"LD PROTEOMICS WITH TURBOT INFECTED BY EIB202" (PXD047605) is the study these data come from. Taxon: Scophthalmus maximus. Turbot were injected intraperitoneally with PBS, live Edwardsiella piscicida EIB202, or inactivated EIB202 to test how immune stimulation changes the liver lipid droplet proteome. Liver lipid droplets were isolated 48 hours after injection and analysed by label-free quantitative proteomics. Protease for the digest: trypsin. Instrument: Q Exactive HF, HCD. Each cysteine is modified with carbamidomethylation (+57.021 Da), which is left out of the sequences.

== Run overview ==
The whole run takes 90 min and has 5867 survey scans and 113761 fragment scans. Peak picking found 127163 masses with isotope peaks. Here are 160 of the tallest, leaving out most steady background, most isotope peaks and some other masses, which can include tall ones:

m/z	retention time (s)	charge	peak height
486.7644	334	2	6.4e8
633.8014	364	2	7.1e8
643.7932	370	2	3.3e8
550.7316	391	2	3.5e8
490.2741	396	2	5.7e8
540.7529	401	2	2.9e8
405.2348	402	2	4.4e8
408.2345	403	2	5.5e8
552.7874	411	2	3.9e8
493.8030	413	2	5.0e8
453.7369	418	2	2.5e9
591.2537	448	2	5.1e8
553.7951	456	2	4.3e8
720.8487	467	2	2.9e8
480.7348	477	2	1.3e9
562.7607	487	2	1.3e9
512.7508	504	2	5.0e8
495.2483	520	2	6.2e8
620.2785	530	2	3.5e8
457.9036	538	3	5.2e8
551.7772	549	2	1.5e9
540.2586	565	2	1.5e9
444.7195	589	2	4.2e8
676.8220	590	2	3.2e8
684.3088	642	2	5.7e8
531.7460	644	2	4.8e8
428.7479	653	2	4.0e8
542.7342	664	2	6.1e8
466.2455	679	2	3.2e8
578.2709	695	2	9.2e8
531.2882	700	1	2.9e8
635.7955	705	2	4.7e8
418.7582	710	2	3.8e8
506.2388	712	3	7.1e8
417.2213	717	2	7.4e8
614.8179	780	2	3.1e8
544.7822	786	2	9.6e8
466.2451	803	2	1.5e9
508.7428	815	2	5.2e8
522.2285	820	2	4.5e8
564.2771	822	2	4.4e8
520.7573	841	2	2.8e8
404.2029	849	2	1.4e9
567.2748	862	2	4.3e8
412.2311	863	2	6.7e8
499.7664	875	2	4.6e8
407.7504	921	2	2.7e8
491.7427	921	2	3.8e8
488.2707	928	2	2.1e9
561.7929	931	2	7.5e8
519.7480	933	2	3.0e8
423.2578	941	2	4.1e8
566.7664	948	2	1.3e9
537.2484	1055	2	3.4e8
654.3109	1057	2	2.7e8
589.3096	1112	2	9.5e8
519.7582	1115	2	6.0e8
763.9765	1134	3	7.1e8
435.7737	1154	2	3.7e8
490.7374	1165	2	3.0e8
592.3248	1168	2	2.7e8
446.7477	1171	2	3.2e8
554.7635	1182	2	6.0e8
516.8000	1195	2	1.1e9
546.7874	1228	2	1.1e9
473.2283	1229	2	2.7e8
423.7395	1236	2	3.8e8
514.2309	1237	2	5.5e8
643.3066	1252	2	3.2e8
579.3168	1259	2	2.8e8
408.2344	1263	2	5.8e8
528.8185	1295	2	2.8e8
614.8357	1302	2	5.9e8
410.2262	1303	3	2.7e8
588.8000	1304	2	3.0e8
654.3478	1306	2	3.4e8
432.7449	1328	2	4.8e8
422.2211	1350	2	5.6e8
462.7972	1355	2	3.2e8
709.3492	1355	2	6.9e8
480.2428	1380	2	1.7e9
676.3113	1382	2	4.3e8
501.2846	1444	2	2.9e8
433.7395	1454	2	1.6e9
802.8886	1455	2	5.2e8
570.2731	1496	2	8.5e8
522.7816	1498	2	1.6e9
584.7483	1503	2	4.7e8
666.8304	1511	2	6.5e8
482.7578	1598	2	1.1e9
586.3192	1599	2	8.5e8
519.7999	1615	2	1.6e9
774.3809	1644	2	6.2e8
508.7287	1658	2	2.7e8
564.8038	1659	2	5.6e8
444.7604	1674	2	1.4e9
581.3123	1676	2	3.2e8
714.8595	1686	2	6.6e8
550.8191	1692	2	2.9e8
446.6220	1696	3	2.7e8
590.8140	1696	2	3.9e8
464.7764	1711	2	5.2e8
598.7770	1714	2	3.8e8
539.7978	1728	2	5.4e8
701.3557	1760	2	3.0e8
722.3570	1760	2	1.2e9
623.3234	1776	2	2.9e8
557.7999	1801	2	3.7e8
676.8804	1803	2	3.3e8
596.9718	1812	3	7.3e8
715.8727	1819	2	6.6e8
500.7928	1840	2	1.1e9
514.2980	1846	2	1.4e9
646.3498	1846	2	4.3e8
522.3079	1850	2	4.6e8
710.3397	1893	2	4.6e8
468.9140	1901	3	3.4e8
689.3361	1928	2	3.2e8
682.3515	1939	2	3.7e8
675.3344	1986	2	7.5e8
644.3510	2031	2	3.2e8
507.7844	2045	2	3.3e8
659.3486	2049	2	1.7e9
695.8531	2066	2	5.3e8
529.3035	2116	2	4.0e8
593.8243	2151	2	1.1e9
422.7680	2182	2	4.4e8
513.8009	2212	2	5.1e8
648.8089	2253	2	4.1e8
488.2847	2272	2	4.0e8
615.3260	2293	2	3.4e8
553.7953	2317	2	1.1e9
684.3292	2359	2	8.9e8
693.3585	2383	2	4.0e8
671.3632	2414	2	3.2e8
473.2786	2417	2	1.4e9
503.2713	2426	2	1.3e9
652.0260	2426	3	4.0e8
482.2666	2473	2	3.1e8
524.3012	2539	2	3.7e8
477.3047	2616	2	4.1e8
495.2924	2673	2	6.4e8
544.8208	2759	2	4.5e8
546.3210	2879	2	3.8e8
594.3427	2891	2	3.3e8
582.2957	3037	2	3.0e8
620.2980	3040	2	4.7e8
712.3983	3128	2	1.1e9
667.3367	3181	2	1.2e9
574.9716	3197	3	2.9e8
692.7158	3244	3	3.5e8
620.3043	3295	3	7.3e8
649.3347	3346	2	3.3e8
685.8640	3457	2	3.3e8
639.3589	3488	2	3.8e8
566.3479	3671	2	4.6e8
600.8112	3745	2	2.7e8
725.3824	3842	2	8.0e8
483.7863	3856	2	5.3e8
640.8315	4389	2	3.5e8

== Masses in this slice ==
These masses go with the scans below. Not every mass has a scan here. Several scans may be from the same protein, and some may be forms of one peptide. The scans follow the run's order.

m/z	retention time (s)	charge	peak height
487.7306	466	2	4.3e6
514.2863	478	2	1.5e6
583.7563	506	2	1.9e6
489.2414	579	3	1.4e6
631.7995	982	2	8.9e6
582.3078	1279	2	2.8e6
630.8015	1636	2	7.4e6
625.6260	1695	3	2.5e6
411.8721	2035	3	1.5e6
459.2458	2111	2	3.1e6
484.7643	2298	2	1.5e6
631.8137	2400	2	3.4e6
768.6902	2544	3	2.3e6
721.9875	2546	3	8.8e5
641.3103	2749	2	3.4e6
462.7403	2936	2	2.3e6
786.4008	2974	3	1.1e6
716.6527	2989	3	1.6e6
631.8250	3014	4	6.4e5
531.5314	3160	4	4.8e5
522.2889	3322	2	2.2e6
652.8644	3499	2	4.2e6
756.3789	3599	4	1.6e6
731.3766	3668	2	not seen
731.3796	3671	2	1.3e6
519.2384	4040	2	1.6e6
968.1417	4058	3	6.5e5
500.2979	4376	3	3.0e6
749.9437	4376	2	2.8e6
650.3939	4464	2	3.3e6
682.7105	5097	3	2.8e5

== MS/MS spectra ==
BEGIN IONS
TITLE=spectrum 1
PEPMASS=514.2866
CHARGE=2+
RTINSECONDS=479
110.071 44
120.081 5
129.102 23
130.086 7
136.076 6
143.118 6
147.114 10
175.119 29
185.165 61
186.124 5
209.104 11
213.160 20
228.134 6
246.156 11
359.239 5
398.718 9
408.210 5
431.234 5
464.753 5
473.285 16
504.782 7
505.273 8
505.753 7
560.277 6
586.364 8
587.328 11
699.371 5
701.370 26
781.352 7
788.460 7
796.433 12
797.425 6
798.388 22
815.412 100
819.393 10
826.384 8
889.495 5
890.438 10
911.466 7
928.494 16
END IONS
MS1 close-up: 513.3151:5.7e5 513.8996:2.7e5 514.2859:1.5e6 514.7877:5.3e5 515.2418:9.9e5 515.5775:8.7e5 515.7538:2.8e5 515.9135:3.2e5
Ranking:
1) VLNNNNLAR - secure, 99%
From: C1q domain-containing protein (F2P81_015971, A0A6A4S875)
Peak labels: y1 at 175.119, a2 at 185.165, b2 at 213.160, internal-LN at 228.134, y2 at 246.156, y3 at 359.239, y7++ at 408.210, y8++ at 464.753, y4 at 473.285, y5 at 587.328, y6 at 701.370, y7-NH3 at 798.388, y7 at 815.412, y8-NH3 at 911.466, y8 at 928.494

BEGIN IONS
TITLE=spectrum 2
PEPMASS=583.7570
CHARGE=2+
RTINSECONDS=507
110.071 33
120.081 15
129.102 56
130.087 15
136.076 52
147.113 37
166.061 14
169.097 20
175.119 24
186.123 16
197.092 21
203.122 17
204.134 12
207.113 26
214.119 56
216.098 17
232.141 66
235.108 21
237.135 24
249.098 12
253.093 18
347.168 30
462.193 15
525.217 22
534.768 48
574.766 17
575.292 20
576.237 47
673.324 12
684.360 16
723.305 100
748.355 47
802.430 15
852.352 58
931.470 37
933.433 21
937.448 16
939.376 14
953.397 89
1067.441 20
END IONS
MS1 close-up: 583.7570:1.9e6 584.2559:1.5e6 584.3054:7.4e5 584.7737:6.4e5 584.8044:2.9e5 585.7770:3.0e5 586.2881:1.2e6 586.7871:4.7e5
Ranking:
1) VNTEFNDN[+0.9840]GR - secure, 99%
From: C1q domain-containing protein (F2P81_015971, A0A6A4S875)
Peak labels: imm. F at 120.081, y1 at 175.119, a2 at 186.123, b2-NH3 at 197.092, b2 at 214.119, internal-NT at 216.098, y2 at 232.141, y3 at 347.168, y4 at 462.193, y9-H2O++ at 525.217, y5 at 576.237, y6 at 723.305, y7 at 852.352, y8 at 953.397, y9 at 1067.441

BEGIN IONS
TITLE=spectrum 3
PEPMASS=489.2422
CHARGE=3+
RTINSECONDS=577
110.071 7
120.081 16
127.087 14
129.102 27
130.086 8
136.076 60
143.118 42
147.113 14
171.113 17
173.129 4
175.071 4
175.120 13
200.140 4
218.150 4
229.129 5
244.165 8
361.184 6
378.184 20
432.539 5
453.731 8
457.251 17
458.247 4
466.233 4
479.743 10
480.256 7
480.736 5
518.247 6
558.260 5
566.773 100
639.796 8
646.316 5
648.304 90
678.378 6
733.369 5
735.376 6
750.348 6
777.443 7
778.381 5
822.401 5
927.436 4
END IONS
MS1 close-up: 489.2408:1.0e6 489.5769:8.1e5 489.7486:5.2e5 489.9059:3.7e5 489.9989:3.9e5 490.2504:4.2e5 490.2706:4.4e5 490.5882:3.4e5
Ranking:
1) AVYPERPYEGER - secure, 99%
From: RRM domain-containing protein (F2P81_009522, A0A6A4T3X3)
Peak labels: imm. Y at 136.076, a2 at 143.118, b2 at 171.113, y1 at 175.120, y3 at 361.184, y9+++ at 378.184, y10+++ at 432.539, y7++ at 453.731, b8-H2O++ at 479.743, internal-PERP at 480.256, y8++ at 518.247, y9-NH3++ at 558.260, y9++ at 566.773, y10-NH3++ at 639.796, y10++ at 648.304, y6 at 750.348

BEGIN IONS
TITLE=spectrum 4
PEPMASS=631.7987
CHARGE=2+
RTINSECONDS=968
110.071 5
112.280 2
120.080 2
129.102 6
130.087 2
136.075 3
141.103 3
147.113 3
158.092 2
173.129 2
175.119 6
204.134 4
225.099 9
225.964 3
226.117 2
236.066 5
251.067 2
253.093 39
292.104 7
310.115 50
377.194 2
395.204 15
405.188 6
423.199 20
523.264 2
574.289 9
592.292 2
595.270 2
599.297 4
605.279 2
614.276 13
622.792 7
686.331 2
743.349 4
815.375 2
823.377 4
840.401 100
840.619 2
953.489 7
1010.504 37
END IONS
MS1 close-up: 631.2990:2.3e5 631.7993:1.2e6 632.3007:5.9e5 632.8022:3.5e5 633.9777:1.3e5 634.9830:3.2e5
Ranking:
1) DHGLPGYNAYR - secure, 99%
From: C1q domain-containing protein (F2P81_015971, A0A6A4S875)
Peak labels: imm. H at 110.071, imm. Y at 136.075, y1-NH3 at 158.092, y1 at 175.119, a2 at 225.099, b2 at 253.093, b3-H2O at 292.104, b3 at 310.115, a4 at 395.204, b4-H2O at 405.188, b4 at 423.199, y4 at 523.264, y10++ at 574.289, prec-H2O++ at 622.792, y5 at 686.331, y6 at 743.349, y7-NH3 at 823.377, y7 at 840.401, y8 at 953.489, y9 at 1010.504

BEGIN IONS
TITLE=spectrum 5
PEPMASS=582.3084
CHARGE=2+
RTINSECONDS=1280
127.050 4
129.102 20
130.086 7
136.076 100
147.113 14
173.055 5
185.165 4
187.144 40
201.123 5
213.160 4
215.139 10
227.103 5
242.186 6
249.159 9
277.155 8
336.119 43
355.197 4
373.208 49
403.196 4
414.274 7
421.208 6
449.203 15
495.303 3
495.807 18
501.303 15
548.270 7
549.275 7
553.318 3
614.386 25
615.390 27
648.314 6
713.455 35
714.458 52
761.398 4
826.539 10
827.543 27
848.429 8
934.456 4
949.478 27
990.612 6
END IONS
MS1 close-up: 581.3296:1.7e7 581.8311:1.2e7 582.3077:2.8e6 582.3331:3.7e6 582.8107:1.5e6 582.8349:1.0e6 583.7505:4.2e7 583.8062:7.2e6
Ranking:
1) TITSLCNNLK - secure, 99%
From: C1q domain-containing protein (F2P81_015971, A0A6A4S875)
Peak labels: y1-H2O at 129.102, y1-NH3 at 130.086, y1 at 147.113, a2 at 187.144, b2 at 215.139, y2-H2O at 242.186, y5 at 648.314, y6 at 761.398, y7 at 848.429, y8 at 949.478
Apparently also in the isolation window: GDYLVLKPEK/2 at m/z 581.33, with b2 at 173.055, b3 at 336.119, y3 at 373.208, b4 at 449.203, y4 at 501.303, b5 at 548.270, y5 at 614.386, y6 at 713.455, y7 at 826.539

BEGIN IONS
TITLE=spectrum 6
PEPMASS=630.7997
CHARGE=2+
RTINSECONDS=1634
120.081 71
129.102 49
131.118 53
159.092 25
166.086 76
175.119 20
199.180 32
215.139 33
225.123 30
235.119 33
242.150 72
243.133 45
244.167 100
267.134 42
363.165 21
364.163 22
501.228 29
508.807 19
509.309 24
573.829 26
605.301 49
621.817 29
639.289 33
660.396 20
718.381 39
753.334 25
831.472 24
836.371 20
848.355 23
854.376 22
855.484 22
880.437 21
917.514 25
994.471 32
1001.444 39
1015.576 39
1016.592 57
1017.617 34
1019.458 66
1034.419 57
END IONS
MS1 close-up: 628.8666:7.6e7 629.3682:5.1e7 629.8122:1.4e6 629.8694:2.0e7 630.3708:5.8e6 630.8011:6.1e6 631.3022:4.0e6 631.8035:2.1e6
Ranking:
1) ILDAWEENDR - probable, 90%
From: Putative serine/threonine-protein phosphatase 6 regulatory subunit 2-like (SMAX5B_000870, A0A2U9BAW9)
Peak labels: imm. W at 159.092, y1 at 175.119, a2 at 199.180, y6 at 848.355, y8 at 1034.419

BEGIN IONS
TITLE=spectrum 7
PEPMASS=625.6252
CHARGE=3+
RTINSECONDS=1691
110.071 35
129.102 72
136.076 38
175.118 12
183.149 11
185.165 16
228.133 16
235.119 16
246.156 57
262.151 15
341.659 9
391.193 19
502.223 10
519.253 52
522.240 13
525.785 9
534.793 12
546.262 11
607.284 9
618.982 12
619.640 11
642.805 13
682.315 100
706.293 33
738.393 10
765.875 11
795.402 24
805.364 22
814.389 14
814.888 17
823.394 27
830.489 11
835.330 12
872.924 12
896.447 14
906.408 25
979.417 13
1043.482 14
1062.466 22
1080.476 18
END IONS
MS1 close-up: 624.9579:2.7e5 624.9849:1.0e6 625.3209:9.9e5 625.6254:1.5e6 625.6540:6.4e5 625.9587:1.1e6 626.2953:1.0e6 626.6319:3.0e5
Ranking:
1) LNPHWDSETLYQESR - secure, 99%
From: C1q domain-containing protein (F2P81_015971, A0A6A4S875)
Peak labels: imm. H at 110.071, imm. Y at 136.076, y1 at 175.118, b2 at 228.133, internal-PH at 235.119, y2 at 262.151, y5++ at 341.659, y3 at 391.193, y4-NH3 at 502.223, y4 at 519.253, y5 at 682.315, y6 at 795.402, y7 at 896.447, b8 at 979.417, b9-H2O at 1062.466, b9 at 1080.476
Apparently also in the isolation window: KVDFVAGLHTVCGAGDAR/3 at m/z 624.98, with y2 at 246.156, y6 at 546.262, y7 at 706.293, y8 at 805.364, y9 at 906.408

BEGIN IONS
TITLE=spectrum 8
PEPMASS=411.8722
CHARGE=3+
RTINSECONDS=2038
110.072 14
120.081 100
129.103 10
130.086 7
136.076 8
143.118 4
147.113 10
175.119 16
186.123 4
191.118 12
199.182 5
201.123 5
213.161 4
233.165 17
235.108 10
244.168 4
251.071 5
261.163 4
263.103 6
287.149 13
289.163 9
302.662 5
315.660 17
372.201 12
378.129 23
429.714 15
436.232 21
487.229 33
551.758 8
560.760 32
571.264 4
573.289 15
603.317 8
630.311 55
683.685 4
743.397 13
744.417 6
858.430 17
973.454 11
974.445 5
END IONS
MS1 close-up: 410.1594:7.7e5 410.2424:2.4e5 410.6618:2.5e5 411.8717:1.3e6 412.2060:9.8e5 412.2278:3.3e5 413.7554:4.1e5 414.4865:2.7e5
Ranking: unassigned

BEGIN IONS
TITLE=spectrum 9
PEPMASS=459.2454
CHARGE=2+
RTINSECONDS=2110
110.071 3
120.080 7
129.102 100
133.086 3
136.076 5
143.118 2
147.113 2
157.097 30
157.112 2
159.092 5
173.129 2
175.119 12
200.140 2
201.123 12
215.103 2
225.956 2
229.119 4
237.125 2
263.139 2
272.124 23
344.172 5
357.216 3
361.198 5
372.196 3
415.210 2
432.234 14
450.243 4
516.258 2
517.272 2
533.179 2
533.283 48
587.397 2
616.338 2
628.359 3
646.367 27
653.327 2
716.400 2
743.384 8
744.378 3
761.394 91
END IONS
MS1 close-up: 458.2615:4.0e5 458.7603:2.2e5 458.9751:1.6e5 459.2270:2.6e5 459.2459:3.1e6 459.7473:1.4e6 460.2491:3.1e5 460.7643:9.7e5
Ranking:
1) GVDLTAWR - secure, 99%
From: C1q domain-containing protein (F2P81_015971, A0A6A4S875)
Peak labels: a2 at 129.102, b2 at 157.097, imm. W at 159.092, y1 at 175.119, internal-DL-CO at 201.123, internal-VD at 215.103, internal-DL at 229.119, b3 at 272.124, y2-NH3 at 344.172, y2 at 361.198, y6-H2O++ at 372.196, y3-NH3 at 415.210, y3 at 432.234, prec-H2O++ at 450.243, y4-NH3 at 516.258, y4 at 533.283, y5-H2O at 628.359, y5 at 646.367, y6 at 761.394

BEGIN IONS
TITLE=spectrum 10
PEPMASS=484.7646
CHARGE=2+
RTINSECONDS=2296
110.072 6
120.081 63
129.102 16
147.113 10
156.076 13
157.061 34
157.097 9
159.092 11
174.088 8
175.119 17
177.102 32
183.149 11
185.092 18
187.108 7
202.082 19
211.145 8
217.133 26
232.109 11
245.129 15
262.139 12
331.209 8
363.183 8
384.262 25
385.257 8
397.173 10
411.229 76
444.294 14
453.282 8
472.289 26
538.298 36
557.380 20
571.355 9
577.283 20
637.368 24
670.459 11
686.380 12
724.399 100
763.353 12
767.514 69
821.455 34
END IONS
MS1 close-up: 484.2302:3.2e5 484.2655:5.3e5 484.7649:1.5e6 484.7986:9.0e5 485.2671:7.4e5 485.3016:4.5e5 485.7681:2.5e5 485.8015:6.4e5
Ranking:
1) FPSVSLYR - secure, 99%
From: C1q domain-containing protein (F2P81_015971, A0A6A4S875)
Peak labels: imm. F at 120.081, internal-PS-CO at 157.097, y1 at 175.119, internal-PS at 185.092, internal-SV at 187.108, a2 at 217.133, b2 at 245.129, y7++ at 411.229, y4 at 538.298, y5 at 637.368, y6 at 724.399, y7 at 821.455

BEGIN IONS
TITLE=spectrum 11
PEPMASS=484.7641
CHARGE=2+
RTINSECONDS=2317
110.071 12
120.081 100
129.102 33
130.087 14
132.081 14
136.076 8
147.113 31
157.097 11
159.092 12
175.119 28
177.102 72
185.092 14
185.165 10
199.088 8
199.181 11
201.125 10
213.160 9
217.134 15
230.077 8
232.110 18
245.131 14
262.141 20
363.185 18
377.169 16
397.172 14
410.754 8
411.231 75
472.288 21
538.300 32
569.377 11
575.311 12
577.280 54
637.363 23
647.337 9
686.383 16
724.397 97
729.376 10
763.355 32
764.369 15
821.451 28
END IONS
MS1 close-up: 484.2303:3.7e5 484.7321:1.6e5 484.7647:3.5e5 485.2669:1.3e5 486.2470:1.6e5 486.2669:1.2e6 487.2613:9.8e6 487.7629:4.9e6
The same precursor as scan 10 and at about the same time. Recurring here: scan 10's b2, y1, y4, y5, y6, y7 and y7++.
Ranking:
1) FPSVSLYR - secure, 99%
From: C1q domain-containing protein (F2P81_015971, A0A6A4S875)
Peak labels: imm. F at 120.081, imm. Y at 136.076, internal-PS-CO at 157.097, y1 at 175.119, internal-PS at 185.092, internal-SL at 201.125, a2 at 217.134, b2 at 245.131, y7++ at 411.231, y4 at 538.300, y5 at 637.363, internal-PSVSLY at 647.337, y6 at 724.397, y7 at 821.451

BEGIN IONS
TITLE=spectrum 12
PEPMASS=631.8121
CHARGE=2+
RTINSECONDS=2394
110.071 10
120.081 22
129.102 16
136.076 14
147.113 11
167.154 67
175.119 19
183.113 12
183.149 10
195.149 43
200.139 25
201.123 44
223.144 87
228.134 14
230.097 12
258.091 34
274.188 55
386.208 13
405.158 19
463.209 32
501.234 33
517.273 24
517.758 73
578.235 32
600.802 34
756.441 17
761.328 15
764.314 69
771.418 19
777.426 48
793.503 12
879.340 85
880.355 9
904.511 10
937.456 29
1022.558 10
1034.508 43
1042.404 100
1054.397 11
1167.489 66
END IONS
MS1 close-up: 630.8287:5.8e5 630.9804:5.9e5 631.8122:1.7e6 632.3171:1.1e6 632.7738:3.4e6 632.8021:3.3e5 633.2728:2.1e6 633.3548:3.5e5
Ranking:
1) EVPCFIAGDVR - secure, 99%
From: C1q domain-containing protein (F2P81_015971, A0A6A4S875)
Peak labels: imm. F at 120.081, y1 at 175.119, a2 at 201.123, y2 at 274.188, internal-PCF at 405.158, y5 at 517.273, y9++ at 517.758, y7 at 777.426, y8 at 937.456, y9 at 1034.508

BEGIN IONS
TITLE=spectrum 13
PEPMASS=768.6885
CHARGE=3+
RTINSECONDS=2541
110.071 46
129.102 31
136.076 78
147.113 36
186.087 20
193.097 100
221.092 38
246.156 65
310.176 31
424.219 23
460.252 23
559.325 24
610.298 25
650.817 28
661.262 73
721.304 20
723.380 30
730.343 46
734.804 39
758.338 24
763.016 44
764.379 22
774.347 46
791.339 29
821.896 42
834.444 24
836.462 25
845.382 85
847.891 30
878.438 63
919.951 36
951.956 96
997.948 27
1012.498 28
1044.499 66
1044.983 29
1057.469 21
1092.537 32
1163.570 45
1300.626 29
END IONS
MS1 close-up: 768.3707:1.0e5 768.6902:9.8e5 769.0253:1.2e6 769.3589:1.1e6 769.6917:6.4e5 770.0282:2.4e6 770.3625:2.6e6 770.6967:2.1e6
Ranking:
1) REEMDIAPDCNHLLWNYK - secure, 99%
From: Golgi apparatus protein 1 (F2P81_004098, A0A6A4TIR4)
Peak labels: imm. H at 110.071, y1-H2O at 129.102, imm. Y at 136.076, y1 at 147.113, y2 at 310.176, y3 at 424.219, y4 at 610.298, b5 at 661.262, y5 at 723.380, y11++ at 730.343, b12++ at 734.804, prec-NH3+++ at 763.016, b6 at 774.347, b13++ at 791.339, y6 at 836.462, b7 at 845.382, b14++ at 847.891, b16++ at 997.948, b9 at 1057.469

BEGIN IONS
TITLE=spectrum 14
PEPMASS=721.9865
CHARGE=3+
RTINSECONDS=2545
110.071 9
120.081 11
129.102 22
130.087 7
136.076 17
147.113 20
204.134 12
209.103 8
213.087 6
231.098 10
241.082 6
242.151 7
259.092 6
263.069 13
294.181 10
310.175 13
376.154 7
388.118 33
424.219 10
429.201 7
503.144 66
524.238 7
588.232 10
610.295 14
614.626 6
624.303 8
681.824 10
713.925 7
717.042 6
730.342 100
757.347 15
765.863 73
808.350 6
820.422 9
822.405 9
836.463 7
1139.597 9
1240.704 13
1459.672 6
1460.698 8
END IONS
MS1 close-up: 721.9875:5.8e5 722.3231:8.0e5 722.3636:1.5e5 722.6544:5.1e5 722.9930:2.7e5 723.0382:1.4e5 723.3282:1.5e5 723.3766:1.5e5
Against scan 13, the neutral mass is about 140.11 Da lighter. Shared peaks include scan 13's y1, y2, y3, y4, y6 and y11++.
Ranking:
1) EEM[+15.9949]DIAPDCNHLLWNYK - secure, 99%
From: Golgi apparatus protein 1 (F2P81_004098, A0A6A4TIR4)
Peak labels: imm. H at 110.071, y1-H2O at 129.102, y1-NH3 at 130.087, imm. Y at 136.076, y1 at 147.113, internal-PD at 213.087, a2 at 231.098, b2-H2O at 241.082, b2 at 259.092, internal-M[+15.9949]D at 263.069, y2 at 310.175, internal-M[+15.9949]DI at 376.154, b3-H2O at 388.118, y3 at 424.219, b4-H2O at 503.144, y4 at 610.295, y9++ at 624.303, y10++ at 681.824, y11++ at 730.342, y12-NH3++ at 757.347, y12++ at 765.863, y13++ at 822.405, y6 at 836.463, y11 at 1459.672

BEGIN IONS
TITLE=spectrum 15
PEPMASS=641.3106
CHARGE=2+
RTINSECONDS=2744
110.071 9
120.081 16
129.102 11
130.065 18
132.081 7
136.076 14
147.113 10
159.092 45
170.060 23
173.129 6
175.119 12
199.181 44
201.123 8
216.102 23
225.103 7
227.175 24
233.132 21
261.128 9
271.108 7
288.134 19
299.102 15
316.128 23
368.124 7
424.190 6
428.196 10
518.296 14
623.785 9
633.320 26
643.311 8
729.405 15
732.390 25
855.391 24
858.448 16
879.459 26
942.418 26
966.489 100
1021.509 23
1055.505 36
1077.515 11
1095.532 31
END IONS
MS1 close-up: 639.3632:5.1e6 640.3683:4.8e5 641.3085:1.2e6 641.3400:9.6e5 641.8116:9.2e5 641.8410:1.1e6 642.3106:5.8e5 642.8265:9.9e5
Ranking:
1) WESFVDETLR - secure, 99%
From: Putative serine/threonine-protein phosphatase 6 regulatory subunit 2-like (SMAX5B_000870, A0A2U9BAW9)
Peak labels: imm. F at 120.081, imm. W at 159.092, y1 at 175.119, a2 at 288.134, b2 at 316.128, y4 at 518.296, y5 at 633.320, y6 at 732.390, y7 at 879.459, y8 at 966.489, y9-H2O at 1077.515, y9 at 1095.532

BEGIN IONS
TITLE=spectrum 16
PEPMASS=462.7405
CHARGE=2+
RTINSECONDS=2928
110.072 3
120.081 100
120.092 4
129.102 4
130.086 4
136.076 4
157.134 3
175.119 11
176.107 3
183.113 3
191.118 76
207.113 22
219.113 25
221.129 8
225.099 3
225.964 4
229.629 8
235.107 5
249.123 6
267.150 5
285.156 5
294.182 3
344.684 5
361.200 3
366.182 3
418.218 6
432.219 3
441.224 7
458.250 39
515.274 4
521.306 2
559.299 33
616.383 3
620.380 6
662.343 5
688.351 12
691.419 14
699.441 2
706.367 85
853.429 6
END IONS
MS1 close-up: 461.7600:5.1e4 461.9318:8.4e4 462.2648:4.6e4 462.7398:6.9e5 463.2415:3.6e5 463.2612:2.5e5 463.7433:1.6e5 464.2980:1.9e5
Ranking:
1) AFFTPWR - secure, 99%
From: C1q domain-containing protein (F2P81_015971, A0A6A4S875)
Peak labels: imm. F at 120.081, y1 at 175.119, a2 at 191.118, b2 at 219.113, internal-FT-CO at 221.129, internal-FT at 249.123, y5-H2O++ at 344.684, y2 at 361.200, b3 at 366.182, y6-H2O++ at 418.218, y3-NH3 at 441.224, y3 at 458.250, y4 at 559.299, y5-H2O at 688.351, y5 at 706.367, y6 at 853.429

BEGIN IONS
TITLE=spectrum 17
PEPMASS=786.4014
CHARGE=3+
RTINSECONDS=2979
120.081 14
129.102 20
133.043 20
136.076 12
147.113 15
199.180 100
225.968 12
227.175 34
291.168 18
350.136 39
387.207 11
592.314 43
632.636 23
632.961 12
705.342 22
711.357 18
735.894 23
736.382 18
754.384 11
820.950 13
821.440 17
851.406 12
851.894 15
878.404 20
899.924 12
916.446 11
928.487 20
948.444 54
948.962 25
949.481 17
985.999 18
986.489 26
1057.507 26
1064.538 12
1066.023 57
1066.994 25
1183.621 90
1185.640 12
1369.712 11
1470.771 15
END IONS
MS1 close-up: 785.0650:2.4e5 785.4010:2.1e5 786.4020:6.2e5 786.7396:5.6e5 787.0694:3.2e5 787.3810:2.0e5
Ranking:
1) IICDNTGITSVPHNAFNVISGK - probable, 90%
From: C1q domain-containing protein (F2P81_015971, A0A6A4S875)
Peak labels: imm. F at 120.081, y1-H2O at 129.102, imm. C(cam) at 133.043, y1 at 147.113, a2 at 199.180, b2 at 227.175, y3 at 291.168, b3 at 387.207, y11++ at 592.314, y14++ at 735.894, y16++ at 820.950, y18++ at 928.487, y19++ at 985.999, b10-H2O at 1057.507, y20++ at 1066.023, y11 at 1183.621, y13 at 1369.712, y14 at 1470.771

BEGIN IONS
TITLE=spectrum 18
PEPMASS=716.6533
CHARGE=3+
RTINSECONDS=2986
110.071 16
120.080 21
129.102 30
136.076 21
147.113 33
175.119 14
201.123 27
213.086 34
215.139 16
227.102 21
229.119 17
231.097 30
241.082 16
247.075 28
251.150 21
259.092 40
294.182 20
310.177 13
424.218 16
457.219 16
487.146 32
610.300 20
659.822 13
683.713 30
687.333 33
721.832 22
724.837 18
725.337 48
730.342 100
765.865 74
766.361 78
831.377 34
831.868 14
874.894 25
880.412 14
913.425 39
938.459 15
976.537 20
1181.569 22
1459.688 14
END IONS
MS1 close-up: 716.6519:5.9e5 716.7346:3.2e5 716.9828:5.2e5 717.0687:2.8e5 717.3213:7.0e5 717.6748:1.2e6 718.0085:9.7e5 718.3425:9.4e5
Compared with scan 14, the neutral mass is about 16.00 Da lighter. The peaks in common include scan 14's b2, y1, y2, y3, y4, y11, y11++ and y12++.
Ranking:
1) EEMDIAPDCNHLLWNYK - probable, 90%
From: Golgi apparatus protein 1 (F2P81_004098, A0A6A4TIR4)
Peak labels: imm. H at 110.071, y1-H2O at 129.102, imm. Y at 136.076, y1 at 147.113, internal-DI-CO at 201.123, internal-PD at 213.086, internal-DI at 229.119, a2 at 231.097, b2-H2O at 241.082, internal-MD at 247.075, internal-HL at 251.150, b2 at 259.092, y2 at 310.177, y3 at 424.218, b4-H2O at 487.146, y4 at 610.300, y11-NH3++ at 721.832, y11++ at 730.342, y12++ at 765.865, y12++ 13C at 766.361, y11 at 1459.688

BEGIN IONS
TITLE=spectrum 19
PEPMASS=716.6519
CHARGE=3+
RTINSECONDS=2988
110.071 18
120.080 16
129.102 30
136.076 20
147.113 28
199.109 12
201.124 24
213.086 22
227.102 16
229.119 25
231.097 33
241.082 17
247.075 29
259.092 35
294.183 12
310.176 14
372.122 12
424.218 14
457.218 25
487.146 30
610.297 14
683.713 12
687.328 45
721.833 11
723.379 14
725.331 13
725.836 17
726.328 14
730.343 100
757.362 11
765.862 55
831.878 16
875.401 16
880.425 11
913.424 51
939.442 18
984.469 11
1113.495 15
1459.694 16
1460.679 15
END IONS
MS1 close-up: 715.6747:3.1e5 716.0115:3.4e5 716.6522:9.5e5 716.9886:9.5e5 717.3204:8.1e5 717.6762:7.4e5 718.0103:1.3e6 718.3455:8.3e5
Same precursor as scan 18 and at about the same time. The peaks in common include scan 18's b2, y1, y2, y3, y4, y11++ and y12++.
Ranking:
1) EEMDIAPDCNHLLWNYK - probable, 90%
From: Golgi apparatus protein 1 (F2P81_004098, A0A6A4TIR4)
Peak labels: imm. H at 110.071, y1-H2O at 129.102, imm. Y at 136.076, y1 at 147.113, internal-DI-CO at 201.124, internal-PD at 213.086, internal-DI at 229.119, a2 at 231.097, b2-H2O at 241.082, internal-MD at 247.075, b2 at 259.092, y2 at 310.176, b3-H2O at 372.122, y3 at 424.218, b4-H2O at 487.146, y4 at 610.297, y11-NH3++ at 721.833, y5 at 723.379, y11++ at 730.343, y12++ at 765.862

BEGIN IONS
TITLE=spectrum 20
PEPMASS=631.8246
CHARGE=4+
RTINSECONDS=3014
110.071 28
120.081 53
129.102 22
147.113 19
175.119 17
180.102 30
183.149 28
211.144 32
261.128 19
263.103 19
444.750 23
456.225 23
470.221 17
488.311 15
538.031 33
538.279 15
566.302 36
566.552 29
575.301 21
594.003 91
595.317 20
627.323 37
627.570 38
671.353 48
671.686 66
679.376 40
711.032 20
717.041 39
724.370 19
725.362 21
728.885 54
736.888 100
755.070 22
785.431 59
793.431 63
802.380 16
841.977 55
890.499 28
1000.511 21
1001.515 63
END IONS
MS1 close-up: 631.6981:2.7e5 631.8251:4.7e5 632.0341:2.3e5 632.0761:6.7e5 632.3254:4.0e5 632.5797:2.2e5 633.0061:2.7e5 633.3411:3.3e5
Ranking:
1) FDLHTTSHIDQLLDREDVTLR - secure, 99%
From: Putative serine/threonine-protein phosphatase 6 regulatory subunit 2-like (SMAX5B_000870, A0A2U9BAW9)
Peak labels: imm. H at 110.071, imm. F at 120.081, y1 at 175.119, b2 at 263.103, y7++ at 444.750, b8++ at 470.221, y18++++ at 538.031, y18++++ 13C at 538.279, y19++++ at 566.302, y19++++ 13C at 566.552, prec-H2O++++ at 627.323, prec-NH3++++ at 627.570, y17+++ at 671.353, y17+++ 13C at 671.686, y11++ at 679.376, y18+++ at 717.041, y12++ at 736.888, y13++ at 793.431, b7 at 802.380

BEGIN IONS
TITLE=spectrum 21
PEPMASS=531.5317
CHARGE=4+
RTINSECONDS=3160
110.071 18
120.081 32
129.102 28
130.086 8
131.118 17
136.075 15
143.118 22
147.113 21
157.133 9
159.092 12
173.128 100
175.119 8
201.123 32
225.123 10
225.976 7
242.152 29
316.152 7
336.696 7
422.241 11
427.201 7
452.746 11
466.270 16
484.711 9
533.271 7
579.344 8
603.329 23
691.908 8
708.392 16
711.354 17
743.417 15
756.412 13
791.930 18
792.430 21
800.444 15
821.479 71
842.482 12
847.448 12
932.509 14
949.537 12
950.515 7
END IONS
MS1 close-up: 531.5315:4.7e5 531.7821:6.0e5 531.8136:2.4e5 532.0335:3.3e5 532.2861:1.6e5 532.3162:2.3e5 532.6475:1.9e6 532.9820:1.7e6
Ranking:
1) TVDPQASFHNALVAHLFQK - secure, 99%
From: Putative serine/threonine-protein phosphatase 6 regulatory subunit 2-like (SMAX5B_000870, A0A2U9BAW9)
Peak labels: imm. H at 110.071, imm. F at 120.081, y1-H2O at 129.102, y1-NH3 at 130.086, y1 at 147.113, a2 at 173.128, b2 at 201.123, b3 at 316.152, y5++ at 336.696, y3 at 422.241, y16++++ at 452.746, y16+++ at 603.329, y6 at 743.417, y13++ at 756.412, y14++ at 791.930, y14++ 13C at 792.430, y7 at 842.482, y15-NH3++ at 847.448

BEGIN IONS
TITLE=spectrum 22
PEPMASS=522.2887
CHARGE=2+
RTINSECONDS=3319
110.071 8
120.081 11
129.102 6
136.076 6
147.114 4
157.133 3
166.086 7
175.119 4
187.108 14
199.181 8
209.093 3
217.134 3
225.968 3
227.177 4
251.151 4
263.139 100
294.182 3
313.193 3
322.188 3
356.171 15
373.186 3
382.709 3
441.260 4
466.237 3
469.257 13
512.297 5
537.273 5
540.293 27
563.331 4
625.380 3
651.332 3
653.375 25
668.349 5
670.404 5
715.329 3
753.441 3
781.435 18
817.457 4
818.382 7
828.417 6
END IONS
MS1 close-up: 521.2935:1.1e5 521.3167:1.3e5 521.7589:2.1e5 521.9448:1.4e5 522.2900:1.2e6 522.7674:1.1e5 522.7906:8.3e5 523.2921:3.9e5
Ranking:
1) FAHLAIQPF - secure, 99%
From: C1q domain-containing protein (F2P81_015971, A0A6A4S875)
Peak labels: imm. H at 110.071, imm. F at 120.081, y1 at 166.086, internal-HL at 251.151, y2 at 263.139, internal-AHL at 322.188, b3 at 356.171, y3-H2O at 373.186, b7-NH3++ at 382.709, a4 at 441.260, b4 at 469.257, a5 at 512.297, b5 at 540.293, a6 at 625.380, b6 at 653.375, a7 at 753.441, b7 at 781.435

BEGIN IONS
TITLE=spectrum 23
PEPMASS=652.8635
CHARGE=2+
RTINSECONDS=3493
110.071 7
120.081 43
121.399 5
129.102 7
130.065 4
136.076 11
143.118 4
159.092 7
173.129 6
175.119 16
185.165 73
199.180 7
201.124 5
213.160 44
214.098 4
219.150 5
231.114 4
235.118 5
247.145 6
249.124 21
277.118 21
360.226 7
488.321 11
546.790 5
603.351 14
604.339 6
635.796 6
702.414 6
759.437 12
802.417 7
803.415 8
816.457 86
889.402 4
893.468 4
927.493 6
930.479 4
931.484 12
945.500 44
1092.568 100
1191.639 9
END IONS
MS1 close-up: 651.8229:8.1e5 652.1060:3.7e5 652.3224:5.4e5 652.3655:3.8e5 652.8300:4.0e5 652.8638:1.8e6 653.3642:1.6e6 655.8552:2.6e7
Ranking:
1) IVFEGGVDSLLR - secure, 99%
From: C1q domain-containing protein (F2P81_015971, A0A6A4S875)
Peak labels: imm. F at 120.081, internal-SL-CO at 173.129, y1 at 175.119, a2 at 185.165, internal-SL at 201.124, b2 at 213.160, internal-VF-CO at 219.150, internal-VF at 247.145, internal-FE-CO at 249.124, internal-FE at 277.118, b3 at 360.226, y4 at 488.321, y10++ at 546.790, y5 at 603.351, y6 at 702.414, y7 at 759.437, y8 at 816.457, y9-H2O at 927.493, y9 at 945.500, y10 at 1092.568, y11 at 1191.639

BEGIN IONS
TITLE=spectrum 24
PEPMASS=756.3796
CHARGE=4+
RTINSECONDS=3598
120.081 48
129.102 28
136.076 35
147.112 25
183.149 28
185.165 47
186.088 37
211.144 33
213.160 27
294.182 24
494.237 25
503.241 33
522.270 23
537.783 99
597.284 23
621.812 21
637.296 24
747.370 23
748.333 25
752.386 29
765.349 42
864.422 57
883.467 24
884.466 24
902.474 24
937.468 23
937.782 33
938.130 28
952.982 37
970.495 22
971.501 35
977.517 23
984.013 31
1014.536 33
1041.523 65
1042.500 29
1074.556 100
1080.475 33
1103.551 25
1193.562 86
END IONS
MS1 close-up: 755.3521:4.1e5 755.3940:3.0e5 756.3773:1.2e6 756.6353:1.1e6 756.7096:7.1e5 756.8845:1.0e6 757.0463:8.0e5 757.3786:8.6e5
Ranking:
1) VLNTHTDHSIGGESFTQALAQHLAAEFK - uncertain, 60%
From: Heat shock 70 kDa protein 14 (hspa14, A0A8D3D141), if the peptide is right
Peak labels: imm. F at 120.081, y1-H2O at 129.102, y1 at 147.112, a2 at 185.165, b2 at 213.160, y2 at 294.182, b9-H2O++ at 494.237, b9++ at 503.241, y18++ at 952.982, y9 at 1014.536
Apparently also in the isolation window: GQDYTDRPFIPLVQDFGGNK/3 at m/z 756.38, with b2 at 186.088, y5 at 522.270, y6 at 637.296, y7 at 765.349, y8 at 864.422, y10 at 1074.556, b9 at 1080.475, b10 at 1193.562

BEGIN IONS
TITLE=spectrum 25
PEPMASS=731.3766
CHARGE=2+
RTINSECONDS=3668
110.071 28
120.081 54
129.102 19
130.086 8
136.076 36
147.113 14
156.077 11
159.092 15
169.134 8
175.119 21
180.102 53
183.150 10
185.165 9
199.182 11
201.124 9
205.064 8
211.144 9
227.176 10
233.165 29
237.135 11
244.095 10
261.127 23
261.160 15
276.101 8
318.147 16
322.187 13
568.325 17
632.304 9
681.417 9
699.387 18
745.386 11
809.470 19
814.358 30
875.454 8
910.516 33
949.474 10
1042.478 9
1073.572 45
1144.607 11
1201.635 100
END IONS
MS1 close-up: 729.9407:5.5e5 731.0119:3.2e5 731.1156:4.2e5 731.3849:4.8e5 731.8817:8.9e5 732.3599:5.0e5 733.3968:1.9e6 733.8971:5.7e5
Ranking:
1) IM[+15.9949]GAYTQIFVFR - probable, 90%
From: C1q domain-containing protein (F2P81_015971, A0A6A4S875)
Peak labels: imm. F at 120.081, imm. Y at 136.076, y1 at 175.119, internal-M[+15.9949]G at 205.064, internal-IF-CO at 233.165, b2 at 261.127, internal-IF at 261.160, internal-M[+15.9949]GA at 276.101, b3 at 318.147, y2 at 322.187, y4 at 568.325, y5 at 681.417, y6 at 809.470, y7 at 910.516, y8 at 1073.572, y9 at 1144.607, y10 at 1201.635

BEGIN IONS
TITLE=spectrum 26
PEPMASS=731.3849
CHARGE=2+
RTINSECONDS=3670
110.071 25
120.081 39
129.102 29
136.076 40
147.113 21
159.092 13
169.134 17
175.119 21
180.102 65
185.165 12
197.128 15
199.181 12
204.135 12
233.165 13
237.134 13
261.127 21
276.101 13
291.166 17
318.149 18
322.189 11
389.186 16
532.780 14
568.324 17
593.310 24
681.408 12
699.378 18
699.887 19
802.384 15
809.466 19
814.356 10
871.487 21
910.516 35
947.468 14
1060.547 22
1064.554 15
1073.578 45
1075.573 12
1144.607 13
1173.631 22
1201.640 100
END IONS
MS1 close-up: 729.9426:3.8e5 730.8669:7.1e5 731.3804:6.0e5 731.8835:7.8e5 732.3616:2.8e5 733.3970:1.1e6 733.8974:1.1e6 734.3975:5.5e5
The same precursor as scan 25 and at about the same time. Recurring here: scan 25's y2, y4, y5, y6, y7, y8, y9 and y10.
Ranking:
1) IM[+15.9949]GAYTQIFVFR - secure, 99%
From: C1q domain-containing protein (F2P81_015971, A0A6A4S875)
Peak labels: imm. F at 120.081, imm. Y at 136.076, y1 at 175.119, b2-CH4SO at 197.128, b2 at 261.127, internal-M[+15.9949]GA at 276.101, b3 at 318.149, y2 at 322.189, b4 at 389.186, y4 at 568.324, y5 at 681.408, prec-CH4SO++ at 699.378, prec-CH4SO++ 13C at 699.887, y6 at 809.466, y7 at 910.516, y8 at 1073.578, y9 at 1144.607, y10 at 1201.640

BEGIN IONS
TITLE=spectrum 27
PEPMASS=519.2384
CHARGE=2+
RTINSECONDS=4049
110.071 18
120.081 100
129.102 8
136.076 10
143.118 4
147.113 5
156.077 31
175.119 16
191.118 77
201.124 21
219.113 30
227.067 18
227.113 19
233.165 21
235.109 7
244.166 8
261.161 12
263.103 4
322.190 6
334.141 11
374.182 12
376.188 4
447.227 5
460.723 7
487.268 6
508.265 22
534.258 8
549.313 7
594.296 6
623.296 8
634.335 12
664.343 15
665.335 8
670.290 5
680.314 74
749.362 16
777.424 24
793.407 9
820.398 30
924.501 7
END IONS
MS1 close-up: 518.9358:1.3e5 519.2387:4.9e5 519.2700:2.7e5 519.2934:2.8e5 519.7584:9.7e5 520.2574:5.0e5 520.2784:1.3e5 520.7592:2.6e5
Ranking:
1) [+42.0106]-SDLGDWFR - secure, 99%
From: Derlin (DERL1, A0A8D3A3Q9)
Peak labels: imm. F at 120.081, y1 at 175.119, b2-H2O at 227.067, y2 at 322.190, y3 at 508.265, y4 at 623.296, y5 at 680.314, y6 at 793.407

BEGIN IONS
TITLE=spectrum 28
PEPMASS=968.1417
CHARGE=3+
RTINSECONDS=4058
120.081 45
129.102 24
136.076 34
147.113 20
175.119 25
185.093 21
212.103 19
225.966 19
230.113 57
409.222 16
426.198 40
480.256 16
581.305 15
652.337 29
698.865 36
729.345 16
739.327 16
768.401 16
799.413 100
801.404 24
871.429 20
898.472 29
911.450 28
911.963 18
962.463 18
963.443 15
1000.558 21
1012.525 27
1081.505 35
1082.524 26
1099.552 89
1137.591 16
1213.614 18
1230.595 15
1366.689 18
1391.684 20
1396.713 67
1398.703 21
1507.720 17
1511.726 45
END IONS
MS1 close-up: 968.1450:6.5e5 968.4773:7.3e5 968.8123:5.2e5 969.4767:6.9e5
Ranking:
1) TQIGPYSGYNPNVDPSISNVFATAAYR - secure, 99%
From: C1q domain-containing protein (F2P81_015971, A0A6A4S875)
Peak labels: imm. F at 120.081, imm. Y at 136.076, y1 at 175.119, internal-PS at 185.093, b2-H2O at 212.103, b2 at 230.113, y3 at 409.222, internal-PNVD at 426.198, y4 at 480.256, y5 at 581.305, y6 at 652.337, y13++ at 698.865, b7-H2O at 729.345, y7 at 799.413, y8 at 898.472, y17++ at 911.450, prec-NH3+++ at 962.463, y9 at 1012.525, b10 at 1081.505, y10-NH3 at 1082.524, y10 at 1099.552, b13 at 1391.684, y13 at 1396.713, y14 at 1511.726

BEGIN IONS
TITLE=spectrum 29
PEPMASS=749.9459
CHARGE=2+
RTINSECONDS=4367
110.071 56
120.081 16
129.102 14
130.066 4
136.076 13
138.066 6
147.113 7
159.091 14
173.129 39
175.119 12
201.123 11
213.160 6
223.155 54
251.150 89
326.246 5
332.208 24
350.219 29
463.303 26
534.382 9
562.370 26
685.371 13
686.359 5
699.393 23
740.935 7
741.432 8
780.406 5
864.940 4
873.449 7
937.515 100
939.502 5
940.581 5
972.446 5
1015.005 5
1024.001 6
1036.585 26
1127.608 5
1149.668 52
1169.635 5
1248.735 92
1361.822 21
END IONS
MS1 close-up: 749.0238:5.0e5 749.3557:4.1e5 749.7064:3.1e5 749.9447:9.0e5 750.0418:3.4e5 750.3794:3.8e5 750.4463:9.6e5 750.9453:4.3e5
Ranking:
1) HLVLVPELIFYR - secure, 99%
From: Derlin (DERL1, A0A8D3A3Q9)
Peak labels: imm. H at 110.071, imm. F at 120.081, imm. Y at 136.076, y1 at 175.119, internal-LV at 213.160, a2 at 223.155, b2 at 251.150, internal-LVL at 326.246, b3-H2O at 332.208, b3 at 350.219, b4 at 463.303, b5 at 562.370, prec-H2O++ at 740.935, prec-NH3++ at 741.432, y7 at 937.515, y8 at 1036.585, y9 at 1149.668, y10 at 1248.735, y11 at 1361.822

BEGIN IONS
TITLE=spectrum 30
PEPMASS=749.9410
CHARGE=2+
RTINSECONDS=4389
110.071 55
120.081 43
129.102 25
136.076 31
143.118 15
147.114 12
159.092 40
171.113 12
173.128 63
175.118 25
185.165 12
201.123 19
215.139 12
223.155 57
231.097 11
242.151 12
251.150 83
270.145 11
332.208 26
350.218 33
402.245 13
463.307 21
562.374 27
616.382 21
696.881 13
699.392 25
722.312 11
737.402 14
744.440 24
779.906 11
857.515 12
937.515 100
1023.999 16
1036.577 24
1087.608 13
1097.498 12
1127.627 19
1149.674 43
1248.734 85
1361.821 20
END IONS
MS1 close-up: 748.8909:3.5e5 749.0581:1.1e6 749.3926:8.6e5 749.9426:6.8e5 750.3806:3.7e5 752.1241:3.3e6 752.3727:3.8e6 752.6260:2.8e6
The same precursor as scan 29 and at about the same time. The peaks in common include scan 29's b4, b5, y1, y7, y8, y9, y10 and y11.
Ranking:
1) HLVLVPELIFYR - secure, 99%
From: Derlin (DERL1, A0A8D3A3Q9)
Peak labels: imm. H at 110.071, imm. F at 120.081, imm. Y at 136.076, y1 at 175.118, a2 at 223.155, b2 at 251.150, b3-H2O at 332.208, b3 at 350.218, b4 at 463.307, b5 at 562.374, y7 at 937.515, y8 at 1036.577, y9 at 1149.674, y10 at 1248.734, y11 at 1361.821
Apparently also in the isolation window: QLAGPDM[+15.9949]EISVTELQTILNR/3 at m/z 748.73, with b2 at 242.151, y3 at 402.245, y5 at 616.382, y6 at 744.440, y9 at 1087.608

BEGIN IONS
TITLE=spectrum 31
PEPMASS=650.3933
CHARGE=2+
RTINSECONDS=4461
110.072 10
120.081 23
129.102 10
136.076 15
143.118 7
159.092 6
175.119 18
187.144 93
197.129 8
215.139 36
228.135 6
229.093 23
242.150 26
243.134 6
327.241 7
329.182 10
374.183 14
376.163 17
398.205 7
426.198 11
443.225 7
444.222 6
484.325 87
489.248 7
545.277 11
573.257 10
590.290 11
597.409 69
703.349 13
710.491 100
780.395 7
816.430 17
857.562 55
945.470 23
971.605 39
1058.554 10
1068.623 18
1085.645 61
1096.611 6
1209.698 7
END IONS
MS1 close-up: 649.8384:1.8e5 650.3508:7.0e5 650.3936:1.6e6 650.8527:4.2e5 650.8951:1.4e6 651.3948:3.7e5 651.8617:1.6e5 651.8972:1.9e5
Ranking:
1) TLNNFLLPLVR - secure, 99%
From: C1q domain-containing protein (F2P81_015971, A0A6A4S875)
Peak labels: imm. F at 120.081, y1 at 175.119, a2 at 187.144, b2-H2O at 197.129, b2 at 215.139, internal-LN at 228.135, internal-NN at 229.093, b3 at 329.182, internal-NNF at 376.163, b4-NH3 at 426.198, b4 at 443.225, y4 at 484.325, internal-LNNF at 489.248, b5 at 590.290, y5 at 597.409, y6 at 710.491, y7 at 857.562, y8 at 971.605, y9-NH3 at 1068.623, y9 at 1085.645

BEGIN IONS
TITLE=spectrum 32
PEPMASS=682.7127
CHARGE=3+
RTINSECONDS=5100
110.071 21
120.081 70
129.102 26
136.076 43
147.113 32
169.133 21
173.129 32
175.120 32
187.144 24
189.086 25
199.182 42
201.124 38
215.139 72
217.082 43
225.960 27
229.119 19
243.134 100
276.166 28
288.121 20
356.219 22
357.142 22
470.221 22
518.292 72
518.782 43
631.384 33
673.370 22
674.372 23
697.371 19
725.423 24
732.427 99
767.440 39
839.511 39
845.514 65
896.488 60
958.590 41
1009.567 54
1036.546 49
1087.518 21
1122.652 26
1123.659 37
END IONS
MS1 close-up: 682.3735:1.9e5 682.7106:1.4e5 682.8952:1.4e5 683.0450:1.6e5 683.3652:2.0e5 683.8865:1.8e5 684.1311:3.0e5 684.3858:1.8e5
Ranking:
1) SEASIVN[+0.9840]GTQVLLTLLETR picked at isotope +1 - favoured, 80%
From: Putative serine/threonine-protein phosphatase 6 regulatory subunit 2-like (SMAX5B_000870, A0A2U9BAW9), if the peptide is right
Peak labels: y1 at 175.120, a2 at 189.086, b2 at 217.082, y2 at 276.166, b3 at 288.121, internal-LLE at 356.219, b4-H2O at 357.142, b5-H2O at 470.221, y4 at 518.292, y5 at 631.384, y6 at 732.427, y7 at 845.514, y8 at 958.590, b11 at 1087.518

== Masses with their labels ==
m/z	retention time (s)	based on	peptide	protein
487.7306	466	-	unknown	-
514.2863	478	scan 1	VLNNNNLAR	C1q domain-containing protein (A0A6A4S875)
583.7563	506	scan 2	VNTEFNDN[+0.9840]GR	C1q domain-containing protein (A0A6A4S875)
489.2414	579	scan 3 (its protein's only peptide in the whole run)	AVYPERPYEGER	RRM domain-containing protein (A0A6A4T3X3) (rests on one peptide)
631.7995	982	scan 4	DHGLPGYNAYR	C1q domain-containing protein (A0A6A4S875)
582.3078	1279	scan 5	TITSLCNNLK	C1q domain-containing protein (A0A6A4S875)
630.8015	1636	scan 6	ILDAWEENDR	Putative serine/threonine-protein phosphatase 6 regulatory subunit 2-like (A0A2U9BAW9)
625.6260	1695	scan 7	LNPHWDSETLYQESR	C1q domain-containing protein (A0A6A4S875)
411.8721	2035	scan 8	unknown	-
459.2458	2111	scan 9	GVDLTAWR	C1q domain-containing protein (A0A6A4S875)
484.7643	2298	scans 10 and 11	FPSVSLYR	C1q domain-containing protein (A0A6A4S875)
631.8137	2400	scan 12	EVPCFIAGDVR	C1q domain-containing protein (A0A6A4S875)
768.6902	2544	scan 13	REEMDIAPDCNHLLWNYK	Golgi apparatus protein 1 (A0A6A4TIR4)
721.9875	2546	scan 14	EEM[+15.9949]DIAPDCNHLLWNYK	Golgi apparatus protein 1 (A0A6A4TIR4)
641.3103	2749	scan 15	WESFVDETLR	Putative serine/threonine-protein phosphatase 6 regulatory subunit 2-like (A0A2U9BAW9)
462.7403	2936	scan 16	AFFTPWR	C1q domain-containing protein (A0A6A4S875)
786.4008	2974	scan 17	IICDNTGITSVPHNAFNVISGK	C1q domain-containing protein (A0A6A4S875)
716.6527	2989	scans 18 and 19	EEMDIAPDCNHLLWNYK	Golgi apparatus protein 1 (A0A6A4TIR4)
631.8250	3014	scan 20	FDLHTTSHIDQLLDREDVTLR	Putative serine/threonine-protein phosphatase 6 regulatory subunit 2-like (A0A2U9BAW9)
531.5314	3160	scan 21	TVDPQASFHNALVAHLFQK	Putative serine/threonine-protein phosphatase 6 regulatory subunit 2-like (A0A2U9BAW9)
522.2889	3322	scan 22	FAHLAIQPF	C1q domain-containing protein (A0A6A4S875)
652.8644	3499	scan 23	IVFEGGVDSLLR	C1q domain-containing protein (A0A6A4S875)
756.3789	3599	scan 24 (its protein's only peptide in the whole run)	VLNTHTDHSIGGESFTQALAQHLAAEFK (uncertain)	hspa14, if the peptide is right (rests on one peptide)
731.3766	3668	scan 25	IM[+15.9949]GAYTQIFVFR	C1q domain-containing protein (A0A6A4S875)
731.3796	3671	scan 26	IM[+15.9949]GAYTQIFVFR	C1q domain-containing protein (A0A6A4S875)
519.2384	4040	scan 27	[+42.0106]-SDLGDWFR	DERL1
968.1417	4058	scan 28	TQIGPYSGYNPNVDPSISNVFATAAYR	C1q domain-containing protein (A0A6A4S875)
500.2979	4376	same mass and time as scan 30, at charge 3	HLVLVPELIFYR	DERL1
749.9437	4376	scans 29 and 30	HLVLVPELIFYR	DERL1
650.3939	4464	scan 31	TLNNFLLPLVR	C1q domain-containing protein (A0A6A4S875)
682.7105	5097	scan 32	SEASIVN[+0.9840]GTQVLLTLLETR picked at isotope +1 (uncertain)	Putative serine/threonine-protein phosphatase 6 regulatory subunit 2-like (A0A2U9BAW9), if the peptide is right

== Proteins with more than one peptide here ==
- Scans 1, 2, 4, 5, 7, 9, 10, 11, 12, 16, 17, 22, 23, 25, 26, 28 and 31: 15 peptides of C1q domain-containing protein (F2P81_015971, A0A6A4S875). These scans cover residues 171-180, 213-223, 369-378, 405-415, 443-457, 459-470, 484-519, 533-559, 604-614, 631-639, 713-734 and 745-752 of its 940 residues.
- Scans 6, 15, 20 and 21: 4 peptides of Putative serine/threonine-protein phosphatase 6 regulatory subunit 2-like (SMAX5B_000870, A0A2U9BAW9). These scans cover residues 5-25, 436-454, 461-470 and 520-529 of its 891 residues. Scan 32 may belong here too.
- Scans 13, 14, 18 and 19: 2 peptides of Golgi apparatus protein 1 (F2P81_004098, A0A6A4TIR4). These scans cover residues 109-126 of its 1122 residues.
- Scans 27, 29 and 30: 2 peptides of Derlin (DERL1, A0A8D3A3Q9). These scans cover residues 2-9 and 38-49 of its 259 residues.